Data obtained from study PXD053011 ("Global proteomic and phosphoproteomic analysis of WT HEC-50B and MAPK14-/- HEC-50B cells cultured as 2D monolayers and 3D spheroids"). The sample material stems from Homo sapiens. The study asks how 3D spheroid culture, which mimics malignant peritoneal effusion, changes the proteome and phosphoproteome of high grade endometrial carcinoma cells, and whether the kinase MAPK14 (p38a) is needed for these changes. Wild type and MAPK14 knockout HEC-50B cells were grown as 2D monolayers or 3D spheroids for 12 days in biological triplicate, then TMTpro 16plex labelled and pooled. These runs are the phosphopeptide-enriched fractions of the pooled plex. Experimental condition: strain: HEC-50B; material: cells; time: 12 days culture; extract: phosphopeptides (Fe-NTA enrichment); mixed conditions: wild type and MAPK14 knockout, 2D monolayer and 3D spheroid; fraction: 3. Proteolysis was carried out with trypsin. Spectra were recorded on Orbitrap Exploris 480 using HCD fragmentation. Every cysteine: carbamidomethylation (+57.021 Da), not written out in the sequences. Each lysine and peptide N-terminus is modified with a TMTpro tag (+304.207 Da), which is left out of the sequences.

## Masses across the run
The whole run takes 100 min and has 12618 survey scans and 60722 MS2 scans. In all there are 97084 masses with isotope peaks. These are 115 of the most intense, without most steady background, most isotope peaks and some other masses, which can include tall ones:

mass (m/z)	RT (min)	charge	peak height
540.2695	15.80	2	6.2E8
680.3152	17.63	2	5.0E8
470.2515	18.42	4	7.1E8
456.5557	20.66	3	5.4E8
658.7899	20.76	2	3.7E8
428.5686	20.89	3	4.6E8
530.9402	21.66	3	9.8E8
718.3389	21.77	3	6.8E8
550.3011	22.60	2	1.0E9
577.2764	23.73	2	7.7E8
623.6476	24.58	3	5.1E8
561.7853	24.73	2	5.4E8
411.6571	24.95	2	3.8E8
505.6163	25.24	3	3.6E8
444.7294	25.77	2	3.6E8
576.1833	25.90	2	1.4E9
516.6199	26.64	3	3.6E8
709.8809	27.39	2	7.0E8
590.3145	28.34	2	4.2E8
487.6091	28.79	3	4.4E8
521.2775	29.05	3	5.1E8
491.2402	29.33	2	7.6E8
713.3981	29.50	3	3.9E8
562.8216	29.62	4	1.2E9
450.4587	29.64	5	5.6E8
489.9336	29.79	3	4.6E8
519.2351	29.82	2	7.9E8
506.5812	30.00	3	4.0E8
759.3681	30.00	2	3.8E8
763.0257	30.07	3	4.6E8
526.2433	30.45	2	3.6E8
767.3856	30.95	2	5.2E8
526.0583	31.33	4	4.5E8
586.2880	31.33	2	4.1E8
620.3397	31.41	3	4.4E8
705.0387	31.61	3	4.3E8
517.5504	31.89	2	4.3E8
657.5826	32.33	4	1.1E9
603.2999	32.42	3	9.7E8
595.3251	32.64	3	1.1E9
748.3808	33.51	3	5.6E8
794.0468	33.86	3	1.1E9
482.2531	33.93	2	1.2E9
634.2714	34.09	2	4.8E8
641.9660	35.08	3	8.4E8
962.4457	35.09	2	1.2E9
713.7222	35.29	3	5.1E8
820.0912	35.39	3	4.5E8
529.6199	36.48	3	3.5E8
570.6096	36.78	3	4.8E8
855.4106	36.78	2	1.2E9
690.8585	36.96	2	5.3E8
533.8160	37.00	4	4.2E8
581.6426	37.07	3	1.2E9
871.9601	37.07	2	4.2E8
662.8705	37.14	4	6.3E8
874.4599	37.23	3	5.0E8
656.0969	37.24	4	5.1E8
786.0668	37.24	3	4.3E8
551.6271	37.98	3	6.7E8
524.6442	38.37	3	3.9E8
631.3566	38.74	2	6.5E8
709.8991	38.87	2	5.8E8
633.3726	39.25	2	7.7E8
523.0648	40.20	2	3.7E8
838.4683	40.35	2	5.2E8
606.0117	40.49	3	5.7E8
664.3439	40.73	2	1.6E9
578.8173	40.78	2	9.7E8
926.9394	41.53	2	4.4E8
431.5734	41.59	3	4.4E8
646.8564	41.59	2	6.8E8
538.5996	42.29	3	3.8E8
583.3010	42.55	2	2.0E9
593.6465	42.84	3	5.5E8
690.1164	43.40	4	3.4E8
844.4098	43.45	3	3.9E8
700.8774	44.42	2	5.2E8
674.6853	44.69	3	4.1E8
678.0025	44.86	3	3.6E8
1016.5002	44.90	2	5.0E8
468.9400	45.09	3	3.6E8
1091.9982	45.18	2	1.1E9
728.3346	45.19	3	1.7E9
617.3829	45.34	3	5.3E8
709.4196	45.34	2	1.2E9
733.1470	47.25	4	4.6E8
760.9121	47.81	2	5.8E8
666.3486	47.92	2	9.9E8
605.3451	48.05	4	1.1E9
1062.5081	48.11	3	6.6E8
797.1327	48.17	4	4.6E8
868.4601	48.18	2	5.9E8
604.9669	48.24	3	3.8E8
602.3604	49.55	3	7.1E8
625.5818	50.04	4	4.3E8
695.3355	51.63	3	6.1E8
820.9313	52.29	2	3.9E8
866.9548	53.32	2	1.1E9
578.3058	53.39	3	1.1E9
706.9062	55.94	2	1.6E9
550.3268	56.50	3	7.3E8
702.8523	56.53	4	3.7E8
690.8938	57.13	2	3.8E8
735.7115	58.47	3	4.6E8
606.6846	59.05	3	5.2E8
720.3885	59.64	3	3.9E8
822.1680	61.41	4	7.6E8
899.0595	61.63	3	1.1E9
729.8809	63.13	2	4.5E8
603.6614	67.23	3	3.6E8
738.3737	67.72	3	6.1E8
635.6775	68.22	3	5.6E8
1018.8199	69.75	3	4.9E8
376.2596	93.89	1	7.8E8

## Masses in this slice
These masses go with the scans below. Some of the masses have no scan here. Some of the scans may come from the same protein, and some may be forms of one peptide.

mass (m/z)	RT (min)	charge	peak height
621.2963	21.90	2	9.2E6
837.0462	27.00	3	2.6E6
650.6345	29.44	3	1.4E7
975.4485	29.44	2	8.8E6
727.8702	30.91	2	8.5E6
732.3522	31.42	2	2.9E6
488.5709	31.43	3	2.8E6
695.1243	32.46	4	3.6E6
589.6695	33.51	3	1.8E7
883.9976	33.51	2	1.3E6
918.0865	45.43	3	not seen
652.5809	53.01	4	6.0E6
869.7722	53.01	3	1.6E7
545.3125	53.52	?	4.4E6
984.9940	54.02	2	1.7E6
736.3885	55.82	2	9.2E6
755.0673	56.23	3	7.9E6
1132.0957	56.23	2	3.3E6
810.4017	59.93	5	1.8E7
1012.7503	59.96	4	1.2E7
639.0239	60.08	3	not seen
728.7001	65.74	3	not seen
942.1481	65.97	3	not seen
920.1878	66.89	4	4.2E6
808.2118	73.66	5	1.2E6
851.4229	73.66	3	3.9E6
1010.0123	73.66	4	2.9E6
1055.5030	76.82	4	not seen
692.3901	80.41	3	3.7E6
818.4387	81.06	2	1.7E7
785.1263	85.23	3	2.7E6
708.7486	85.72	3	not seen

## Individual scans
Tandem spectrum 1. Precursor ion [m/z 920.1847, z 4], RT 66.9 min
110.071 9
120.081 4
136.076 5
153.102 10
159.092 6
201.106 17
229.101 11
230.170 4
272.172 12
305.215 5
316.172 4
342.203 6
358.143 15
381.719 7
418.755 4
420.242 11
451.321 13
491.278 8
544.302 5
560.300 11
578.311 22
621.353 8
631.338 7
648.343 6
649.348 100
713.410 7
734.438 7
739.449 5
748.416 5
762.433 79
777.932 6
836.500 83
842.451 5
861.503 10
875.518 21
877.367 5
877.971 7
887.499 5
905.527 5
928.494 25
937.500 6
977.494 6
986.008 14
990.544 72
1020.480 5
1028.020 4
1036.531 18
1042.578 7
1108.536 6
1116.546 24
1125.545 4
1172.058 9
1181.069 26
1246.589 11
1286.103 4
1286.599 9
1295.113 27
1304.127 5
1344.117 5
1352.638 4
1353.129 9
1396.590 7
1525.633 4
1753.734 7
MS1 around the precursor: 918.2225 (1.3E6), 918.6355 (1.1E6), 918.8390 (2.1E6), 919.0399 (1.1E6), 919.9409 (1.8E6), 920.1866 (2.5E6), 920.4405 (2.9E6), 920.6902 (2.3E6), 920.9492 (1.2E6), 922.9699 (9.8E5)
Peak assignments: b4 = 649.35, y8 = 836.50, b5 = 762.43, b7 = 990.54, y23-H3PO4++ = 1295.11, y21-H3PO4++ = 1181.07, y17-H3PO4++ = 928.49, y20-H3PO4++ = 1116.55, b3 = 578.31, b6 = 875.52, y19-H3PO4++ = 1036.53, internal PM-CO = 201.11, internal PME = 358.14, y18-H3PO4++ = 986.01, y2 = 272.17, b3-H2O = 560.30, internal PM = 229.10, y22-H3PO4++ = 1246.59, b1 = 420.24, H immonium = 110.07, y24-H3PO4++ 13C = 1353.13, a4 = 621.35, b2 = 491.28, y13-H3PO4++ = 713.41, y10-H3PO4 = 1042.58, a5 = 734.44, b4-H2O = 631.34, y16-H3PO4++ = 877.97, y14-H3PO4++ = 777.93, internal LLD = 342.20, intact tag = 305.22, y9-H3PO4 = 905.53, y7 = 739.45, y15-H3PO4++ = 842.45, y8++ = 418.76, y24-H3PO4++ = 1352.64
Assignment: DASALLDPMECTDTAEEQRVHS(+79.97)PPASLVPR selected as M+1
Confidence: confident, 99%
Source protein: Mini-chromosome maintenance complex-binding protein (MCMBP, Q9BTE3)

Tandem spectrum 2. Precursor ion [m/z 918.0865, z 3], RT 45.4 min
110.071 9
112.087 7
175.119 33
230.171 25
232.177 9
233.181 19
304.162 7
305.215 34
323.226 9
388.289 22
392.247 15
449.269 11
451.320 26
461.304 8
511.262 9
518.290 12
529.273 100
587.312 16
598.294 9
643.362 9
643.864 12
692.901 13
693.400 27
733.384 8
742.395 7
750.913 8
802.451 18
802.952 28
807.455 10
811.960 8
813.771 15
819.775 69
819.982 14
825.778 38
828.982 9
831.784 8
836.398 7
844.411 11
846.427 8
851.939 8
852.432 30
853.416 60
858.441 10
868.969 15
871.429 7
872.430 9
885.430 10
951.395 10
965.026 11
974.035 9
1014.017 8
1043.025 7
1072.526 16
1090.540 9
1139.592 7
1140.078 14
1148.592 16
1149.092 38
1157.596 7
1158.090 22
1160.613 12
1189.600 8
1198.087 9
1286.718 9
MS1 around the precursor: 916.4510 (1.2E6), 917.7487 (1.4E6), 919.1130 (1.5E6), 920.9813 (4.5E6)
Peak assignments: none made
Assignment: unidentified

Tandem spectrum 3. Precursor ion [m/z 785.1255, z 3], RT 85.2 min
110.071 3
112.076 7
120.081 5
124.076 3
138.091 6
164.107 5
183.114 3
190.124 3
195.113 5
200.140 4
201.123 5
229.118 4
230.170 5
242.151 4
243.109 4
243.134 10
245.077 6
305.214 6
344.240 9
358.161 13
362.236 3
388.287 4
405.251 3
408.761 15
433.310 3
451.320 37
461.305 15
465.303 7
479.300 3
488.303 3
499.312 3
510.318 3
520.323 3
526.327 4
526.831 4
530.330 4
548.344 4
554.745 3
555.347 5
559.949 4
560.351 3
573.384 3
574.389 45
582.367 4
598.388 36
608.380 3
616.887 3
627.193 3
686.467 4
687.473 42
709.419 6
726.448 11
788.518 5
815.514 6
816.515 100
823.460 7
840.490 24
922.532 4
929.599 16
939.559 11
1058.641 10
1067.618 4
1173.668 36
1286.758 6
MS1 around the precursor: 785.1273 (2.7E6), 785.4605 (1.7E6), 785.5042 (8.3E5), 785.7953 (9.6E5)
Peak assignments: b5 = 816.52, b3 = 574.39, b4 = 687.47, y1 = 451.32, y2 = 598.39, b8 = 1173.67, y4 = 840.49, b6 = 929.60, b2 = 461.31, internal IED = 358.16, y3 = 726.45, y5 = 939.56, internal LE = 243.13, b7 = 1058.64, y4-NH3 = 823.46, b9 = 1286.76, y3-NH3 = 709.42, internal ED = 245.08, intact tag = 305.21, a5 = 788.52, F immonium = 120.08, internal DL-CO = 201.12, internal NQ = 243.11, internal LQ = 242.15, y6 = 1067.62, y5-NH3 = 922.53, internal DL = 229.12, b1 = 362.24, a2 = 433.31
Assignment: GVLLEIEDLQVNQFK
Confidence: confident, 99%
Source protein: Ras GTPase-activating-like protein IQGAP1 (IQGAP1, P46940)

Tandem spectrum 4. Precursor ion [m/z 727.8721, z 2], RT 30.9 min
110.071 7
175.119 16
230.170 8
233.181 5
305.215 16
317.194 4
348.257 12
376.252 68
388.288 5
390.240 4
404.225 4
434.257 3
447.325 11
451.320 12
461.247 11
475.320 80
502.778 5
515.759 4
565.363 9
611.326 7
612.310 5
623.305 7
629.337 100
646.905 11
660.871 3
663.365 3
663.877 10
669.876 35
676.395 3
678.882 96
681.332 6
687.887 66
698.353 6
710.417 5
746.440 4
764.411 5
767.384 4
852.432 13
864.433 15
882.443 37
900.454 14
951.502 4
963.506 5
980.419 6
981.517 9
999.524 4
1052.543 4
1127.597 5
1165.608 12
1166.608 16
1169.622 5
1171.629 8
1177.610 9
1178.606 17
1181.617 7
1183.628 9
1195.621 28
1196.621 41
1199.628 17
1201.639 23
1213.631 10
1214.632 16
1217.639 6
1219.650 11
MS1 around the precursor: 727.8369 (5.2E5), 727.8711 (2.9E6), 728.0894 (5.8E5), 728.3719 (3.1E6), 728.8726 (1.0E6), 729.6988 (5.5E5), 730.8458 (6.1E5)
Peak assignments: y7 = 629.34, p-H3PO4++ = 678.88, b2 = 475.32, b1 = 376.25, y10-H3PO4 = 882.44, y1 = 175.12, intact tag = 305.22, a1 = 348.26, a2 = 447.33, y5 = 461.25, y11-H3PO4 = 981.52, y7-H2O = 611.33, y10 = 980.42, y8-H3PO4 = 698.35, y7-NH3 = 612.31, y4 = 404.23, y3 = 317.19
Assignment: AVPSS(+79.97)PAGSAAR
Confidence: probable, 95%
Source protein: Coiled-coil domain-containing protein 117 (CCDC117, Q8IWD4)

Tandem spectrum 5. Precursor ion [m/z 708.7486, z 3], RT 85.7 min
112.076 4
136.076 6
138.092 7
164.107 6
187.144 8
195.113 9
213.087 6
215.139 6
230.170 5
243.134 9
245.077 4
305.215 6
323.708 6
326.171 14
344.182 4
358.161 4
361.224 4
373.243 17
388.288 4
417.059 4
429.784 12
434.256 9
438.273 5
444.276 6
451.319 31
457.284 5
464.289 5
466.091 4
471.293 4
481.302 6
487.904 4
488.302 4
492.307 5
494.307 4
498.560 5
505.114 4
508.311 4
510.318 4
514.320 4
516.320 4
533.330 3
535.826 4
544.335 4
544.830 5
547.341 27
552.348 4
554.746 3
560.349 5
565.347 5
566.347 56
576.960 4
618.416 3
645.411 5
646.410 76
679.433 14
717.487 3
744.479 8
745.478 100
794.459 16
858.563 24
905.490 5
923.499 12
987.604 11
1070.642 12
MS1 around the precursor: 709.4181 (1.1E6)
Peak assignments: b4 = 745.48, b3 = 646.41, y2 = 566.35, y1 = 451.32, b2 = 547.34, b5 = 858.56, y4 = 794.46, y3 = 679.43, internal LET-H2O = 326.17, b7-H2O = 1070.64, y5 = 923.50, b6 = 987.60, b1 = 434.26, internal LE = 243.13, internal TL-CO = 187.14, internal TL = 215.14, intact tag = 305.22, y5-H2O = 905.49, internal LET = 344.18, internal ED = 245.08, internal LED = 358.16, a3 = 618.42, a4 = 717.49
Assignment: EIVVLETLEDIDK
Confidence: confident, 99%
Source protein: Reticulocalbin-1 (RCN1, Q15293)

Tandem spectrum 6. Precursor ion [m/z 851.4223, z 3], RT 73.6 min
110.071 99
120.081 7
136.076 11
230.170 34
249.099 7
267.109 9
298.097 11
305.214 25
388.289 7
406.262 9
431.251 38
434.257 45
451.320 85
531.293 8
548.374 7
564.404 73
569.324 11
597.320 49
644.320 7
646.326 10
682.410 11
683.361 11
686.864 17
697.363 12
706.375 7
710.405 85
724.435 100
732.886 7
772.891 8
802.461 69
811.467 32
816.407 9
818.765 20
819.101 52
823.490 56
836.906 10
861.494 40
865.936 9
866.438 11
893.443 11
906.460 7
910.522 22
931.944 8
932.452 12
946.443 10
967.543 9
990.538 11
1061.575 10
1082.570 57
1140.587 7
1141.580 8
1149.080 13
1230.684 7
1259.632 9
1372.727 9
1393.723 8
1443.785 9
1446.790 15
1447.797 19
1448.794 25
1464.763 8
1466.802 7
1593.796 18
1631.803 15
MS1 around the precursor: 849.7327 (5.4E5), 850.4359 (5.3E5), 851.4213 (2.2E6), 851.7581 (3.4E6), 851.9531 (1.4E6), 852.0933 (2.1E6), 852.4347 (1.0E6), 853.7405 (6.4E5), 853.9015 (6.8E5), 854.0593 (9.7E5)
Peak assignments: y3 = 724.44, H immonium = 110.07, y1 = 451.32, b3 = 710.41, y2 = 564.40, b7 = 1082.57, b4 = 823.49, p-H3PO4+++ 13C = 819.10, b2 = 597.32, b1 = 434.26, y4 = 861.49, y4++ = 431.25, intact tag = 305.21, b5 = 910.52, p-H3PO4+++ = 818.77, b12-H3PO4 = 1593.80, y9-H3PO4++ = 686.86, y12-H3PO4 = 1631.80, Y immonium = 136.08, a3 = 682.41, y5 = 990.54, internal HC = 298.10, a2 = 569.32, b13-H3PO4++ 13C = 866.44, y6 = 1061.58, b6 = 967.54, y9-H3PO4 = 1372.73, y12-H3PO4++ = 816.41, internal EH = 267.11, a1 = 406.26, b13-H3PO4++ = 865.94, y8-H3PO4 = 1259.63, b10-H3PO4 = 1393.72, b11-H3PO4 = 1464.76, y11-H3PO4++ = 772.89, y6++ = 531.29, internal EH-H2O = 249.10
Assignment: EYLLSGDIS(+79.97)EAEHCLK
Confidence: confident, 99%
Source protein: Programmed cell death protein 4 (PDCD4, Q53EL6)

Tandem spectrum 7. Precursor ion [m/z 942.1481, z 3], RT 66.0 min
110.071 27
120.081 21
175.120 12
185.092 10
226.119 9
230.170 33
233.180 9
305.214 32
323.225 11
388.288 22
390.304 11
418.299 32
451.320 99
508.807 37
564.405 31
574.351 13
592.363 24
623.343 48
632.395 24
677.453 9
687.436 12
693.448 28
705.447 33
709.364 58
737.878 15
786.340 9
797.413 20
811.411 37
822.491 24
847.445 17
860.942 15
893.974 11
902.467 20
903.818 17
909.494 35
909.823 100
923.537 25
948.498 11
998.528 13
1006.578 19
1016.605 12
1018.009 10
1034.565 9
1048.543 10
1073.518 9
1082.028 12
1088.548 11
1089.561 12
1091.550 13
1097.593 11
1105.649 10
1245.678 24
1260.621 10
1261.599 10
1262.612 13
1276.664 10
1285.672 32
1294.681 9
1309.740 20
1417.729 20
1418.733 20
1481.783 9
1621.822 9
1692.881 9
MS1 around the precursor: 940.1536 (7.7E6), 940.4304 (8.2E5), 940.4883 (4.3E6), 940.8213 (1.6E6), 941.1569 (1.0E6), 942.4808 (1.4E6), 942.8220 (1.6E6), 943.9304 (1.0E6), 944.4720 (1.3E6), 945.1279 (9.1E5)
Peak assignments: p-H3PO4+++ 13C = 909.82, y1 = 451.32, b10++ = 709.36, b8++ = 623.34, b12++ = 811.41, b6++ = 508.81, p-H3PO4+++ = 909.49, b1 = 418.30, intact tag = 305.21, b9-NH3 = 1285.67, y2 = 564.41, y3 = 693.45, y5 = 923.54, b8 = 1245.68, b3 = 632.40, y4 = 822.49, F immonium = 120.08, b14-H3PO4++ = 902.47, b10 13C = 1418.73, b10 = 1417.73, y9-H3PO4 = 1309.74, y6-H3PO4 = 1006.58, b11++ = 737.88, b13++ = 860.94, b6 = 1016.61, b17-H3PO4++ = 1082.03, a1 = 390.30, y7-H3PO4 = 1105.65, y11-H3PO4 = 1481.78, b12 = 1621.82
Assignment: IVDRIDNDGDGFVT(+79.97)TEELK
Confidence: confident, 98%
Source protein: Reticulocalbin-1 (RCN1, Q15293)

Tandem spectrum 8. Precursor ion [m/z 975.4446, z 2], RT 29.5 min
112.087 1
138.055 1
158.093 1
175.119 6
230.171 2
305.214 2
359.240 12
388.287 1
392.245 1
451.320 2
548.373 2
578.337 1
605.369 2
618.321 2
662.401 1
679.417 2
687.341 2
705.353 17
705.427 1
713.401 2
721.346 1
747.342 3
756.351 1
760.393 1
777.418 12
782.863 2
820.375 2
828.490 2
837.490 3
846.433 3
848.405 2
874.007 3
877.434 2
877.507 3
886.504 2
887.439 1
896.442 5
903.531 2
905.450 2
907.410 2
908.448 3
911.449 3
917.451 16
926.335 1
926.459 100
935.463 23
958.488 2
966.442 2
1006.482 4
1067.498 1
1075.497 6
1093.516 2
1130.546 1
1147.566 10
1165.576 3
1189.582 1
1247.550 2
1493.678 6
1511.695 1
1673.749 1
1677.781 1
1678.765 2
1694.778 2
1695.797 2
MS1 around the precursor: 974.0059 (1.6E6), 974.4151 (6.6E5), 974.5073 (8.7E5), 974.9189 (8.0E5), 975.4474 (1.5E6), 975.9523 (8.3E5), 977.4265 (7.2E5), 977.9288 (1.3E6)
Peak assignments: p-H3PO4++ = 926.46, y7 = 705.35, y3 = 359.24, b5 = 777.42, b9-H3PO4 = 1147.57, y11-H3PO4 = 1075.50, b13-H3PO4 = 1493.68, y1 = 175.12, y10 = 1006.48, b6-H3PO4 = 846.43, b13-H3PO4++ = 747.34, intact tag = 305.21, b3 = 605.37, y7-H2O = 687.34, b14-H3PO4++ = 782.86, y9 = 907.41, p-H2O++ = 966.44, y6 = 618.32, y13-H3PO4 = 1247.55, y8 = 820.38, b5-NH3 = 760.39, y1-NH3 = 158.09, R-NH3 immonium = 112.09, b1 = 392.25
Assignment: SGRGDS(+79.97)VSDSGSDALR
Confidence: confident, 99%
Source protein: Programmed cell death protein 4 (PDCD4, Q53EL6)

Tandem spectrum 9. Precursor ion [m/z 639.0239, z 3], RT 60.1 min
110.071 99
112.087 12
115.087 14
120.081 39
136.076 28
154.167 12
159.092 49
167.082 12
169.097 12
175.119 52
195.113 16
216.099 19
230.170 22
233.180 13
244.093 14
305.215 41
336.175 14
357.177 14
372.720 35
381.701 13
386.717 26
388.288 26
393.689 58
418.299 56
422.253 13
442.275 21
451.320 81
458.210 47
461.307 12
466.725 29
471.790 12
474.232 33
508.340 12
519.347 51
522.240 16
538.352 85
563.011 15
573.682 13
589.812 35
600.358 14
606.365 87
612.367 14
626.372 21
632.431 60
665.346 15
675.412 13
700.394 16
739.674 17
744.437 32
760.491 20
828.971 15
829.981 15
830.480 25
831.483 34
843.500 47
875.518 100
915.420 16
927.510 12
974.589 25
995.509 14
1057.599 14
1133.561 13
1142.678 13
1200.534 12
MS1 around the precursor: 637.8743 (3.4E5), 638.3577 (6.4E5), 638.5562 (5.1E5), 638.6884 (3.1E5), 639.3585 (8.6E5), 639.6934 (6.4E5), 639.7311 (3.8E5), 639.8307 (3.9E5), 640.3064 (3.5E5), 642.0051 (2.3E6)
Peak assignments: b5 = 875.52, H immonium = 110.07, p-H3PO4+++ = 606.37, y2 = 538.35, y1 = 451.32, b3 = 632.43, b1 = 418.30, b2 = 519.35, y5-H3PO4 = 843.50, intact tag = 305.22, y4-H3PO4++ = 372.72, y4-H3PO4 = 744.44, b6 = 974.59, b4 = 760.49, internal QD-CO = 216.10, y10-H3PO4++ = 700.39, internal LQD = 357.18, y7-H3PO4 = 1057.60, internal QD = 244.09, y3 = 675.41, b8-H3PO4 = 1142.68, y5-H3PO4++ = 422.25, y6-H3PO4++ = 471.79
Assignment: ITLQDVVS(+79.97)HSK
Confidence: confident, 99%
Source protein: Ras GTPase-activating-like protein IQGAP1 (IQGAP1, P46940)

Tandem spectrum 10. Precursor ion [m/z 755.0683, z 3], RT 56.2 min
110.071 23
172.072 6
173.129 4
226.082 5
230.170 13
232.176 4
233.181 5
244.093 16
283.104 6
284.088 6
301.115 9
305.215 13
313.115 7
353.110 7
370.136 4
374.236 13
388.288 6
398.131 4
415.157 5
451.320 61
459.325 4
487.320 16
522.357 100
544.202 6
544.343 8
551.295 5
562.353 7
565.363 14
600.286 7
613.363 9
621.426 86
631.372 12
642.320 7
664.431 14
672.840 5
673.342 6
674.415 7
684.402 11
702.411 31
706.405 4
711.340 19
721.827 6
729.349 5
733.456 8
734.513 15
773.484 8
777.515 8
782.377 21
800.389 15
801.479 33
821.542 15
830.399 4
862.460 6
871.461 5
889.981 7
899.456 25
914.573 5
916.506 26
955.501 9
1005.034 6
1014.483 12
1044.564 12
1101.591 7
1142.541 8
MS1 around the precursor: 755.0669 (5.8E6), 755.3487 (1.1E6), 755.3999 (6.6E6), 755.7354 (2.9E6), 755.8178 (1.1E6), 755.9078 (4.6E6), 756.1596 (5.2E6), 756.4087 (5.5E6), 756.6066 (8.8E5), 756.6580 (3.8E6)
Peak assignments: y2 = 522.36, y3 = 621.43, y1 = 451.32, b6-H3PO4 = 801.48, b5-H3PO4 = 702.41, b7-H3PO4 = 916.51, b6 = 899.46, b5-H2O = 782.38, b4-H2O = 711.34, internal DQ = 244.09, b2-H3PO4 = 487.32, y5 = 821.54, b5 = 800.39, y4 = 734.51, intact tag = 305.22, b7 = 1014.48, b4-H3PO4 = 631.37, b8-H3PO4 = 1044.56, internal DQG = 301.12, b3-H3PO4 = 544.34, b8 = 1142.54, b9-H3PO4 = 1101.59, b3 = 642.32, internal GN = 172.07, b4 = 729.35, a6 = 871.46, internal DQGN = 415.16
Assignment: S(+79.97)IGSAVDQGNESIVAK
Confidence: confident, 99%
Source protein: Rac GTPase-activating protein 1 (RACGAP1, Q9H0H5)

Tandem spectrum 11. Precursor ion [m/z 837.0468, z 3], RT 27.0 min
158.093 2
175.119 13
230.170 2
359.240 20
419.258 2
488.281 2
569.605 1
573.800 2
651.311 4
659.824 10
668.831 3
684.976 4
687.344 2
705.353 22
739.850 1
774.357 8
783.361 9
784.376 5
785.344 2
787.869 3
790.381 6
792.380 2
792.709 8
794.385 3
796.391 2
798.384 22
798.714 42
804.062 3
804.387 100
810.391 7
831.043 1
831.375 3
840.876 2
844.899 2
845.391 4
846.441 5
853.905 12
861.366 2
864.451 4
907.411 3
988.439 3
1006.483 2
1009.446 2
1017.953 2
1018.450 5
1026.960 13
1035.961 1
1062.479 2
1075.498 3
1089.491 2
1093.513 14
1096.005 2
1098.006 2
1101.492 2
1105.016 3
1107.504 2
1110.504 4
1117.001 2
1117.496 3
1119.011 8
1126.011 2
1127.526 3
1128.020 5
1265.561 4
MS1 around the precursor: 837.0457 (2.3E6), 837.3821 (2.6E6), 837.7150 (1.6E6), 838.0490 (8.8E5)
Against scan 8, this peptide measures about 559.24 Da heavier. Shared peaks include scan 8's y1, y3, y7, y9 and y10.
Peak assignments: p-H3PO4+++ = 804.39, y7 = 705.35, y3 = 359.24, y11 = 1093.51, b18-H3PO4++ = 1026.96, y1 = 175.12, b14-H3PO4++ = 853.91, b10-H3PO4++ = 659.82, y16++ = 783.36, y16-H2O++ = 774.36, b5-H3PO4 = 846.44, y13 = 1265.56, p-NH3+++ = 831.38, y9 = 907.41, y11-H2O = 1075.50, b19-H3PO4++ = 1062.48, y7-H2O = 687.34, b8-H3PO4++ = 573.80, b1 = 419.26, y17++ = 840.88, y1-NH3 = 158.09, y10 = 1006.48, b2-H3PO4 = 488.28, b13-H3PO4++ = 796.39, y15++ = 739.85, p-H2O+++ = 831.04
Assignment: NS(+79.97)SRDSGRGDSVSDSGSDALR
Confidence: possible, 60%
Runners-up: NSS(+79.97)RDSGRGDSVSDSGSDALR (unlikely, 20%); NSSRDS(+79.97)GRGDSVSDSGSDALR (unlikely, 15%)
The site of the modification is ambiguous.
Source protein: Programmed cell death protein 4 (PDCD4, Q53EL6)

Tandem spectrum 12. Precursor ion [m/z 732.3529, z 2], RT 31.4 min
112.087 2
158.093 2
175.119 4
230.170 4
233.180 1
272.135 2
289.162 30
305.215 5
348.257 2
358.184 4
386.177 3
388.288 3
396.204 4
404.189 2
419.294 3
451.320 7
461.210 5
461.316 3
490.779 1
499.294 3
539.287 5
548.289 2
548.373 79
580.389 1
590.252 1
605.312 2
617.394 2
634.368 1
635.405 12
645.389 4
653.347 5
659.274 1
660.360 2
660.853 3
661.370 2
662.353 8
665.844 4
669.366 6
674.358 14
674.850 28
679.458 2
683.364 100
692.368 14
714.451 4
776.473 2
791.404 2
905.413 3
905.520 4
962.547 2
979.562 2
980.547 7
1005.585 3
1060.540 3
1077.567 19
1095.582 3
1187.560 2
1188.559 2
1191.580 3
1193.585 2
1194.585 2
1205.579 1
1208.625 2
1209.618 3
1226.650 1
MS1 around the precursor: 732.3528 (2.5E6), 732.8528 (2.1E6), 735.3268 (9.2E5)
Peak assignments: p-H3PO4++ = 683.36, y3 = 289.16, b7-H3PO4 = 1077.57, b7-H3PO4++ = 539.29, y5 = 461.21, intact tag = 305.22, y1 = 175.12, b5-H3PO4 = 905.52, y9-H3PO4 = 905.41, b1 = 461.32, y4-H2O = 386.18, R-NH3 immonium = 112.09, y1-NH3 = 158.09, b4-H3PO4 = 776.47, y3-NH3 = 272.14, a3 = 679.46, y4 = 404.19, b6-H3PO4 = 962.55, y7-H3PO4 = 659.27, a2 = 580.39, y6 = 590.25
Assignment: RFVS(+79.97)EGDGGR
Confidence: confident, 99%
Source protein: Programmed cell death protein 4 (PDCD4, Q53EL6)

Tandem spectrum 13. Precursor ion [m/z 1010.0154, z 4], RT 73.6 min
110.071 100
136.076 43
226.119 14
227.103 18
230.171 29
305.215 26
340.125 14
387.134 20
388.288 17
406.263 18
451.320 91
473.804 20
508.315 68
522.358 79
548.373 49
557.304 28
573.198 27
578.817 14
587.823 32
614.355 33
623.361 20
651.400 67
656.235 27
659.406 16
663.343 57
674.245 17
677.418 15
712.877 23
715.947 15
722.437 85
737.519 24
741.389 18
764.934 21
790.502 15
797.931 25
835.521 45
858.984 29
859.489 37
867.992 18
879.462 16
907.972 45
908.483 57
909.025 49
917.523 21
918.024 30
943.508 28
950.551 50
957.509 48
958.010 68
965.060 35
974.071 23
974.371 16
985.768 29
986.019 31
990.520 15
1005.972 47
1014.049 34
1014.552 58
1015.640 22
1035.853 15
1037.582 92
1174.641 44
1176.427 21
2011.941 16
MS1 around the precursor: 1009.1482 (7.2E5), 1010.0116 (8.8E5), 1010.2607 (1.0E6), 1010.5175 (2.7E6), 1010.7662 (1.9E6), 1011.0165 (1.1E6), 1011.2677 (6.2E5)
Peak assignments: H immonium = 110.07, y7 = 1037.58, y1 = 451.32, y4 = 722.44, y2 = 522.36, b7-H3PO4++ = 508.32, b15++ 13C = 958.01, y3 = 651.40, b16++ 13C = 1014.55, b9++ = 663.34, y6 = 950.55, b15++ = 957.51, y15++ = 1005.97, y5 = 835.52, b14++ = 907.97, y8 = 1174.64, Y immonium = 136.08, b14-H3PO4++ 13C = 859.49, b16-H3PO4++ = 965.06, b16++ = 1014.05, b9-H3PO4++ = 614.36, y8++ = 587.82, b14-H3PO4++ = 858.98, b7++ = 557.30, internal PECGE = 573.20, intact tag = 305.22, b12++ = 797.93, b10++ = 712.88, internal PEC = 387.13, b6++ = 473.80, b1 = 406.26, internal PE = 227.10, b11++ = 741.39, internal PECGET = 674.25, b13++ = 879.46, b4-H2O = 659.41, b5 = 790.50, b4 = 677.42, y8-H2O++ = 578.82, internal HSD = 340.13
Assignment: TLSALRS(+79.97)PDVGLYGVIPECGETYHSDLAEAK
Confidence: confident, 99%
Source protein: Ras GTPase-activating-like protein IQGAP1 (IQGAP1, P46940)

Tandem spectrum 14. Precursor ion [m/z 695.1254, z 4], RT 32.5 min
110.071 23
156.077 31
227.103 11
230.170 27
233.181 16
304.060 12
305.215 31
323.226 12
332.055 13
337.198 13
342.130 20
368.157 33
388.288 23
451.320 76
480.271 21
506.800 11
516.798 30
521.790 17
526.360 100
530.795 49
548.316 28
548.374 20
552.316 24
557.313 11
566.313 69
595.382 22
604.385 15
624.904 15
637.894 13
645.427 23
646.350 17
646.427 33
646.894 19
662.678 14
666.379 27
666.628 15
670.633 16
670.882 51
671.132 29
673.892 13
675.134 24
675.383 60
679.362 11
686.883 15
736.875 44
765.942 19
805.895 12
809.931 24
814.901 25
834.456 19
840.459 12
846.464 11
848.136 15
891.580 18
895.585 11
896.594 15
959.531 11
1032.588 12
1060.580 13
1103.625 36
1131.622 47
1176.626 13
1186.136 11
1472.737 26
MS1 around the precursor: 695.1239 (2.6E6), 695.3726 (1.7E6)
Peak assignments: y4++ = 526.36, y1 = 451.32, b8++ = 566.31, b7++ = 530.80, b8 = 1131.62, b11++ = 736.88, a8 = 1103.63, a3 = 646.43, intact tag = 305.22, b11 = 1472.74, b13-H3PO4++ = 814.90, b6++ = 480.27, internal PED = 342.13, b7-H2O++ = 521.79, p-H3PO4++++ = 670.63, y6-H3PO4++ = 604.39, b7 = 1060.58, a7 = 1032.59, b6 = 959.53, b8-H2O++ = 557.31, b10++ = 679.36
Assignment: RVNNGNTAPEDSS(+79.97)PAKK
Confidence: probable, 85%
Runners-up: something else (unlikely, 15%)
Source protein: Poly [ADP-ribose] polymerase 2 (PARP2, Q9UGN5)

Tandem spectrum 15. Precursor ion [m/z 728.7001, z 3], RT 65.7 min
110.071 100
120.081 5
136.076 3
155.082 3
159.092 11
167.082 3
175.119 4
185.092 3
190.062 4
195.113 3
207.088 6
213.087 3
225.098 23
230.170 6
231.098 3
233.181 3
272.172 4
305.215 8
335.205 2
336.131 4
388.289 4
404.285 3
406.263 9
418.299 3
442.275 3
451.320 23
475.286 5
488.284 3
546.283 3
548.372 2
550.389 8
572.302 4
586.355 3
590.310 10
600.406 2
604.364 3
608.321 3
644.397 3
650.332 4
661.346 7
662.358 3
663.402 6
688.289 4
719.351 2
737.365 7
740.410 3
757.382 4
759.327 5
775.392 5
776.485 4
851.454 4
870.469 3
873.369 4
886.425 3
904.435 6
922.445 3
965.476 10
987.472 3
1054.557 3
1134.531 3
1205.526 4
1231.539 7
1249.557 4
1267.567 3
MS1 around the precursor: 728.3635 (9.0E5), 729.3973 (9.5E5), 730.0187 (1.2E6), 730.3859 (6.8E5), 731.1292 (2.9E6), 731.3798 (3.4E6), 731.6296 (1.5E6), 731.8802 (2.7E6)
Peak assignments: y1 = 451.32, W immonium = 159.09, b6 = 965.48, b1 = 406.26, y2 = 550.39, intact tag = 305.22, b4 = 737.37, b3 = 650.33, b4-H2O = 719.35
Assignment: TDESLDWDS(+79.97)SLVK selected as M+1
Confidence: possible, 45%
Runners-up: TDESLDWDSS(+79.97)LVK selected as M+1 (unlikely, 35%); something else (unlikely, 20%)
The site of the modification is ambiguous.
Source protein: Rac GTPase-activating protein 1 (RACGAP1, Q9H0H5), if the peptide is right

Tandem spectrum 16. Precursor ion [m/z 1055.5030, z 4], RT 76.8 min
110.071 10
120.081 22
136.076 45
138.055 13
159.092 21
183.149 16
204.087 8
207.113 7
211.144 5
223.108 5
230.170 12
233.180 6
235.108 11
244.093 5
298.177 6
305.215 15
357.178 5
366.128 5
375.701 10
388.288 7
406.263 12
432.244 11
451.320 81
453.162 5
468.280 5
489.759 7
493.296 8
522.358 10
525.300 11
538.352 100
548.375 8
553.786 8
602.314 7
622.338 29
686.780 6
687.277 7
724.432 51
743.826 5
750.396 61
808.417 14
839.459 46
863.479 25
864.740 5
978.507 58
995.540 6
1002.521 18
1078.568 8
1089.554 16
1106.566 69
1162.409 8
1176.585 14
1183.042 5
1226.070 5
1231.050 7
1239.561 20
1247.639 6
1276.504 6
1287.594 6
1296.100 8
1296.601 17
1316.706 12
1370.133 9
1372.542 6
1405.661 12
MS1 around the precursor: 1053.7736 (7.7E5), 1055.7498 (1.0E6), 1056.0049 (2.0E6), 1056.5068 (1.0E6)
Peak assignments: y2 = 538.35, y1 = 451.32, b7 = 1106.57, b4 = 750.40, b6 = 978.51, y3 = 724.43, y4 = 839.46, Y immonium = 136.08, b3 = 622.34, b5 = 863.48, F immonium = 120.08, W immonium = 159.09, b19++ = 1239.56, y5 = 1002.52, b20++ 13C = 1296.60, internal PI-CO = 183.15, y6 = 1089.55, intact tag = 305.22, y7 = 1176.59, b9 = 1316.71, b1 = 406.26, internal AY = 235.11, H immonium = 110.07, a7 = 1078.57, b20++ = 1296.10, b2 = 493.30, b19-NH3++ = 1231.05, internal AY-CO = 207.11, b20-NH3++ = 1287.59, internal PIS = 298.18, internal PI = 211.14, internal QLD = 357.18, internal SYD = 366.13, internal SSYD = 453.16, internal DQ = 244.09
Assignment: TSEQLDQPISACCFNHNGNIFAYASSYDWSK
Confidence: confident, 99%
Source protein: mRNA export factor RAE1 (RAE1, P78406)

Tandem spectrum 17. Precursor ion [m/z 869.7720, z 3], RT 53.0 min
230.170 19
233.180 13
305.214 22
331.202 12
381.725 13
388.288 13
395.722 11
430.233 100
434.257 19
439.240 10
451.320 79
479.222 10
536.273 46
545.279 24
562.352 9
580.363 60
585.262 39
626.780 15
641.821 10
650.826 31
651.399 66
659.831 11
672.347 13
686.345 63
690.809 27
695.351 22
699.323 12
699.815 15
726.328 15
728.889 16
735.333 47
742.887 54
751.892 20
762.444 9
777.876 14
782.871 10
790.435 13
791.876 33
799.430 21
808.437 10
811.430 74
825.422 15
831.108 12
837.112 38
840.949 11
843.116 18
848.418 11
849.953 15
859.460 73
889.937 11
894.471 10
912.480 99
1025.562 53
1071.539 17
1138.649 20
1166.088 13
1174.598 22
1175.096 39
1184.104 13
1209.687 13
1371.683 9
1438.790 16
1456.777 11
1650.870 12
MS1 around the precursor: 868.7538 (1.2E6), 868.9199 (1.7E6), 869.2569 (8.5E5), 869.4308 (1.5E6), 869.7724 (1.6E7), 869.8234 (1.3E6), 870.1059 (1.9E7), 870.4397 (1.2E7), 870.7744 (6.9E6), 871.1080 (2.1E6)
Peak assignments: b5-H3PO4++ = 430.23, y5 = 912.48, y1 = 451.32, y4 = 811.43, b5-H3PO4 = 859.46, y3 = 651.40, b10-H3PO4++ = 686.35, y2 = 580.36, b11-H3PO4++ = 742.89, y6 = 1025.56, b10++ = 735.33, b7-H3PO4++ = 536.27, b7++ = 585.26, p-H3PO4+++ = 837.11, b11++ = 791.88, b9-H3PO4++ = 650.83, b9-H2O++ = 690.81, intact tag = 305.21, b12-H3PO4++ = 799.43, y7 = 1138.65, b1 = 434.26, b7-H3PO4 = 1071.54, y10 = 1438.79, b8-H2O++ = 626.78, b13-H3PO4++ = 849.95, b9++ = 699.82, b10-H2O++ = 726.33, y8 = 1209.69, b4 = 790.44, y12 = 1650.87, b3++ = 331.20, b4++ = 395.72, b12++ = 848.42, b13-H2O++ = 889.94, b11-H2O++ = 782.87, b5++ = 479.22, y5-H2O = 894.47, b10-H3PO4 = 1371.68, y2-H2O = 562.35, a4 = 762.44
Assignment: EARES(+79.97)PDTQALLTCAEK
Confidence: confident, 99%
Source protein: Transmembrane protein 44 (TMEM44, Q2T9K0)

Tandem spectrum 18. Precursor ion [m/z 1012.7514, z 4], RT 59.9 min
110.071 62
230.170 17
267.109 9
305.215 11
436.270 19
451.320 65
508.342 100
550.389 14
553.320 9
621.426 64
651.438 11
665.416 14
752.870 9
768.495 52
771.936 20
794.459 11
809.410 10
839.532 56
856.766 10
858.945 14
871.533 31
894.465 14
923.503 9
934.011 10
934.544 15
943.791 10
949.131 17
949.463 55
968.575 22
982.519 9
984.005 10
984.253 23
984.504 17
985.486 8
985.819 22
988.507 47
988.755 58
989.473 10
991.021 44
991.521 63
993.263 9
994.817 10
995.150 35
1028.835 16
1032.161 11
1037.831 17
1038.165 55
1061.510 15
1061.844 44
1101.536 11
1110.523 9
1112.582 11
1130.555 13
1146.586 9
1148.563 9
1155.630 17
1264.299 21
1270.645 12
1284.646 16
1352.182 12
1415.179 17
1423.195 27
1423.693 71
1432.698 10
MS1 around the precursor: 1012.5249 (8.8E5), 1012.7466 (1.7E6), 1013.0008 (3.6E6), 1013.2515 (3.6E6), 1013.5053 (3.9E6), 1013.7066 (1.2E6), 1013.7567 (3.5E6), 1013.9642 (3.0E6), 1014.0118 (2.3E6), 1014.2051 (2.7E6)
Peak assignments: y2 = 508.34, b22-H3PO4++ 13C = 1423.69, y1 = 451.32, y3 = 621.43, b15++ 13C = 991.52, H immonium = 110.07, y5 = 839.53, y4 = 768.50, b15++ = 991.02, b5 = 871.53, b22-H3PO4++ = 1423.20, y6 = 968.58, b11++ = 771.94, b5++ = 436.27, intact tag = 305.22, b18-H3PO4++ = 1146.59, y7++ = 553.32, y14-H3PO4++ = 985.49
Assignment: VVRPDSELGERPPEDNQS(+79.97)FQYDHEAFLGK
Confidence: probable, 85%
Runners-up: something else (unlikely, 15%)
Source protein: Reticulocalbin-1 (RCN1, Q15293)

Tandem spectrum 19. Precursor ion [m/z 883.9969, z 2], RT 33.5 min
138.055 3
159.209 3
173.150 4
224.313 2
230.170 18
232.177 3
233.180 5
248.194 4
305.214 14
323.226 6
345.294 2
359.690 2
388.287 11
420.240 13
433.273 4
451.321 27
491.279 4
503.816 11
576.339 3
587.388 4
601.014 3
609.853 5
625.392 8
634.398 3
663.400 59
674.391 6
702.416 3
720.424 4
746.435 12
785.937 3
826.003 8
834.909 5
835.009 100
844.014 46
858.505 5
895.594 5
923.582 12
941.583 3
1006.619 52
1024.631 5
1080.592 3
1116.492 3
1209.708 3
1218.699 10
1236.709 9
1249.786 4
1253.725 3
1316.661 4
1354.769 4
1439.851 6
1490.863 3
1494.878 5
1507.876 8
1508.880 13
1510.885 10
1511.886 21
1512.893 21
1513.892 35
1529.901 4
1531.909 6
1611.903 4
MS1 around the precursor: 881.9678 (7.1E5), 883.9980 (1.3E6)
Peak assignments: p-H3PO4++ = 835.01, y3 = 663.40, b4-H3PO4 = 1006.62, y1 = 451.32, intact tag = 305.21, b1 = 420.24, b3 = 923.58, y4-H3PO4 = 746.44, b4-H3PO4++ = 503.82, b6-H3PO4 = 1218.70, y6-H3PO4++ = 625.39, b6-H3PO4++ = 609.85, a3 = 895.59, b2 = 491.28, y6-H3PO4 = 1249.79
Assignment: DAKT(+79.97)PDK
Confidence: probable, 95%
Source protein: Ras GTPase-activating-like protein IQGAP1 (IQGAP1, P46940)

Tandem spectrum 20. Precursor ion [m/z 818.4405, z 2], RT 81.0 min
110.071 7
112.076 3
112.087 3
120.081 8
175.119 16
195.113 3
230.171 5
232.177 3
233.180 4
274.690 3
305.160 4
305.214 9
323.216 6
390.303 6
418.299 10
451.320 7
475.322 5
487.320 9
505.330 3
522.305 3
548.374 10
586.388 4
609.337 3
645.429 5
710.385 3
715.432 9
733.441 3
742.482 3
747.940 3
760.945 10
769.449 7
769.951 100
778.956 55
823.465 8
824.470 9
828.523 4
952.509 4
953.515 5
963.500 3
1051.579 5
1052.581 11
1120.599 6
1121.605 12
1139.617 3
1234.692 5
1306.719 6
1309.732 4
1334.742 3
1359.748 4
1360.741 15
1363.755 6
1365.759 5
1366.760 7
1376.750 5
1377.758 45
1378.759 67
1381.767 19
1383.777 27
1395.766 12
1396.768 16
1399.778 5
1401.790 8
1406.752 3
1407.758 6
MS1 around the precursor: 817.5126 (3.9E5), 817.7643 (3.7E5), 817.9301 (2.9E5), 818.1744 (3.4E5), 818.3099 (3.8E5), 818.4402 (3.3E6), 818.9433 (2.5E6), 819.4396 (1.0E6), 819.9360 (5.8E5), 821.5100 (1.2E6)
Peak assignments: y1 = 175.12, b1 = 418.30, intact tag = 305.21, b4-H3PO4 = 715.43, y7 13C = 824.47, b2-H3PO4 = 487.32, F immonium = 120.08, y7 = 823.47, p-H3PO4++ = 769.45, a1 = 390.30, y10-H3PO4 = 1120.60, y9 = 1051.58, b3-H3PO4 = 586.39, y8 = 952.51, y2-NH3 = 305.16, b5-H3PO4 = 828.52, y6 = 710.39, y5 = 609.34, y4 = 522.31, R-NH3 immonium = 112.09
Assignment: LS(+79.97)VELTSSLFR
Confidence: confident, 99%
Source protein: Catenin beta-1 (CTNNB1, P35222)

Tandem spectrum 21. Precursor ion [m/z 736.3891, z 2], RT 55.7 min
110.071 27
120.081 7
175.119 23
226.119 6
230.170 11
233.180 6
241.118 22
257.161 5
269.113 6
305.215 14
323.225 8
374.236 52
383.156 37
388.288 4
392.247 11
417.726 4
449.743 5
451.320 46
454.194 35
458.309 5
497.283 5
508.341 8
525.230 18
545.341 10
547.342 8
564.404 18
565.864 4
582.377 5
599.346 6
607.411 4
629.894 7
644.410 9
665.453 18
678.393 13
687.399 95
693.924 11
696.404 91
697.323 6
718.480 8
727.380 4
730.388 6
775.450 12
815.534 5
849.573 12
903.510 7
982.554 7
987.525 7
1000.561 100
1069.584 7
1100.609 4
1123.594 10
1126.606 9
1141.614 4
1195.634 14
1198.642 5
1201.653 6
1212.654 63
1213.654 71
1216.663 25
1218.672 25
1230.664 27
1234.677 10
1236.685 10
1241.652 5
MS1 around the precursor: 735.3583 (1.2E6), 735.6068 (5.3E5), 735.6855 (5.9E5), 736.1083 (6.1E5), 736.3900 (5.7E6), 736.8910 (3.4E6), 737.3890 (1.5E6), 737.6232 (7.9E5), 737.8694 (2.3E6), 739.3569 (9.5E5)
Peak assignments: y9 = 1000.56, p-H3PO4++ = 687.40, y1 = 175.12, intact tag = 305.22, y7 = 775.45, y5 = 545.34, y6 = 644.41, y8 = 903.51, y9-H2O = 982.55, b7-H3PO4 = 987.53, b3 = 697.32, b4-H3PO4 = 730.39, b3-H3PO4 = 599.35, y2-NH3 = 257.16, y4 = 458.31, p-H2O++ = 727.38, b8-H3PO4 = 1100.61
Assignment: S(+79.97)PQMVSAIVR
Confidence: confident, 99%
Source protein: Catenin beta-1 (CTNNB1, P35222)

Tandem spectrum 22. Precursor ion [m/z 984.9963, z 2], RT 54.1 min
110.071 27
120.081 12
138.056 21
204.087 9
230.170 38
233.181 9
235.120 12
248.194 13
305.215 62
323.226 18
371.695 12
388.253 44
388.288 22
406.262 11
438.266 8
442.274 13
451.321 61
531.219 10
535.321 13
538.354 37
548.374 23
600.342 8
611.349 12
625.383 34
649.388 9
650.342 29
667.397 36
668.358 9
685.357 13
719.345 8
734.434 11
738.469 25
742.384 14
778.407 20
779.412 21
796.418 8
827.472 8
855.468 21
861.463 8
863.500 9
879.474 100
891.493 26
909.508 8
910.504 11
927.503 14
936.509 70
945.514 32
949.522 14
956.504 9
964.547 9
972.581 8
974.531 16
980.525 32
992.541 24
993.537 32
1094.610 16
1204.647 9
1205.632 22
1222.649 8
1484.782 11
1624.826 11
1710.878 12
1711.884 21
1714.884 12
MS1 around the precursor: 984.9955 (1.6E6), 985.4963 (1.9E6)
Peak assignments: y5 = 879.47, intact tag = 305.22, y1 = 451.32, y2 = 538.35, y3 = 667.40, y6 = 980.53, b3-H3PO4 = 650.34, b5-H3PO4 = 891.49, b6-H3PO4 = 992.54, b4-H3PO4 = 778.41, y10++ = 742.38, b2-H3PO4 = 535.32, F immonium = 120.08, y8-NH3 = 1204.65, y3-H2O = 649.39, y5-H2O = 861.46
Assignment: T(+79.97)FDQLTPDESK
Confidence: probable, 85%
Runners-up: TFDQLT(+79.97)PDESK (unlikely, 15%)
The site of the modification is ambiguous.
Source protein: Reticulocalbin-1 (RCN1, Q15293)

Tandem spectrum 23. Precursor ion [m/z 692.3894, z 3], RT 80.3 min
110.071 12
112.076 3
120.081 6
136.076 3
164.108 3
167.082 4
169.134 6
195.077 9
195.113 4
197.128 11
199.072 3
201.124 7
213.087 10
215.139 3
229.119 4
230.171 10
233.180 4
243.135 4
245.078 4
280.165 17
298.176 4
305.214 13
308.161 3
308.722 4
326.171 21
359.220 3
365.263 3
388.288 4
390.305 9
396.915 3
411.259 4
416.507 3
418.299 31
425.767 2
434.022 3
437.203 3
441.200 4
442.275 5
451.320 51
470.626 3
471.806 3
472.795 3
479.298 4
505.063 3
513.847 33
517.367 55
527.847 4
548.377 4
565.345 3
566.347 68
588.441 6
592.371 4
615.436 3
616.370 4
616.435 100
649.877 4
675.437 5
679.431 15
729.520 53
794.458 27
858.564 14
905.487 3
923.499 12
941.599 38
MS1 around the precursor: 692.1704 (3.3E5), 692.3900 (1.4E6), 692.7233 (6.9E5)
Compared with scan 5, the neutral mass is about 49.08 Da lighter. Recurring here: that scan's y1, y2, y3, y4 and y5.
Peak assignments: b3 = 616.44, y2 = 566.35, b2 = 517.37, b4 = 729.52, y1 = 451.32, b6-H3PO4 = 941.60, b1 = 418.30, y4 = 794.46, y3 = 679.43, b5 = 858.56, intact tag = 305.21, y5 = 923.50, a1 = 390.31, internal DI-CO = 201.12, a3 = 588.44, internal LE = 243.14, internal ED = 245.08, internal DI = 229.12, y5-H2O = 905.49, internal LE-CO = 215.14
Assignment: IVVLET(+79.97)LEDIDK
Confidence: confident, 99%
Source protein: Reticulocalbin-1 (RCN1, Q15293)

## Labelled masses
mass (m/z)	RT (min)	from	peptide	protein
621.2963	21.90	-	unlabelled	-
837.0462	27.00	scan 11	NS(+79.97)SRDSGRGDSVSDSGSDALR (site uncertain)	PDCD4
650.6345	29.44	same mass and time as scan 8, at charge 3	SGRGDS(+79.97)VSDSGSDALR	PDCD4
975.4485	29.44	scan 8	SGRGDS(+79.97)VSDSGSDALR	PDCD4
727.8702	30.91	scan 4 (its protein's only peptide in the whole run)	AVPSS(+79.97)PAGSAAR	CCDC117 (rests on one peptide)
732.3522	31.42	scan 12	RFVS(+79.97)EGDGGR	PDCD4
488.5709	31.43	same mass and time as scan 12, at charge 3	RFVS(+79.97)EGDGGR	PDCD4
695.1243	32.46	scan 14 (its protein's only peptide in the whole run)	RVNNGNTAPEDSS(+79.97)PAKK	PARP2 (rests on one peptide)
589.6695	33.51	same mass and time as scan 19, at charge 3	DAKT(+79.97)PDK	IQGAP1
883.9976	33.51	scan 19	DAKT(+79.97)PDK	IQGAP1
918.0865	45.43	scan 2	unlabelled	-
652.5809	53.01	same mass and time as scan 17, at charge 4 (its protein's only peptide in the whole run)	EARES(+79.97)PDTQALLTCAEK	TMEM44 (rests on one peptide)
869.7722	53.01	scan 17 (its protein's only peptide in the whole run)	EARES(+79.97)PDTQALLTCAEK	TMEM44 (rests on one peptide)
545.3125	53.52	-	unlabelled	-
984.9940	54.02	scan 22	T(+79.97)FDQLTPDESK (site uncertain)	RCN1
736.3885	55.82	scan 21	S(+79.97)PQMVSAIVR	CTNNB1
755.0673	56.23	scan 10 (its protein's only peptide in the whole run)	S(+79.97)IGSAVDQGNESIVAK	RACGAP1 (rests on one peptide)
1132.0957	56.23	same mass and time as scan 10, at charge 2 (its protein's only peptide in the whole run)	S(+79.97)IGSAVDQGNESIVAK	RACGAP1 (rests on one peptide)
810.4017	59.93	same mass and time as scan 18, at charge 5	VVRPDSELGERPPEDNQS(+79.97)FQYDHEAFLGK	RCN1
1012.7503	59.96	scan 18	VVRPDSELGERPPEDNQS(+79.97)FQYDHEAFLGK	RCN1
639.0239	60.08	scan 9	ITLQDVVS(+79.97)HSK	IQGAP1
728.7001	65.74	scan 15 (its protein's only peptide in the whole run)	TDESLDWDS(+79.97)SLVK selected as M+1 (only a guess)	RACGAP1, if the peptide is right (rests on one peptide)
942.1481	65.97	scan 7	IVDRIDNDGDGFVT(+79.97)TEELK	RCN1
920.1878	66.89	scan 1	DASALLDPMECTDTAEEQRVHS(+79.97)PPASLVPR selected as M+1	MCMBP
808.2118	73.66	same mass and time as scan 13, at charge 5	TLSALRS(+79.97)PDVGLYGVIPECGETYHSDLAEAK	IQGAP1
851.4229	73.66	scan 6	EYLLSGDIS(+79.97)EAEHCLK	PDCD4
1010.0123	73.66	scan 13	TLSALRS(+79.97)PDVGLYGVIPECGETYHSDLAEAK	IQGAP1
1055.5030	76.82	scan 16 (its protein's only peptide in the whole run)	TSEQLDQPISACCFNHNGNIFAYASSYDWSK	RAE1 (rests on one peptide)
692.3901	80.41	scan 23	IVVLET(+79.97)LEDIDK	RCN1
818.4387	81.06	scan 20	LS(+79.97)VELTSSLFR	CTNNB1
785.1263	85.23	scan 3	GVLLEIEDLQVNQFK	IQGAP1
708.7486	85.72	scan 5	EIVVLETLEDIDK	RCN1

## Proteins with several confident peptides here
- Scans 3, 9, 13 and 19: 4 peptides of Ras GTPase-activating-like protein IQGAP1 (IQGAP1, P46940). These scans cover residues 642-672, 925-935, 1431-1437 and 1572-1586 of its 1657 residues.
- Scans 5, 7, 18, 22 and 23: 5 peptides of Reticulocalbin-1 (RCN1, Q15293). These scans cover residues 38-66, 71-81, 87-105 and 205-217 of its 331 residues.
- Scans 6, 8, 11 and 12: 4 peptides of Programmed cell death protein 4 (PDCD4, Q53EL6). These scans cover residues 66-86, 337-352 and 454-463 of its 469 residues.
- Scans 20 and 21: 2 peptides of Catenin beta-1 (CTNNB1, P35222). These scans cover residues 191-200 and 674-684 of its 781 residues.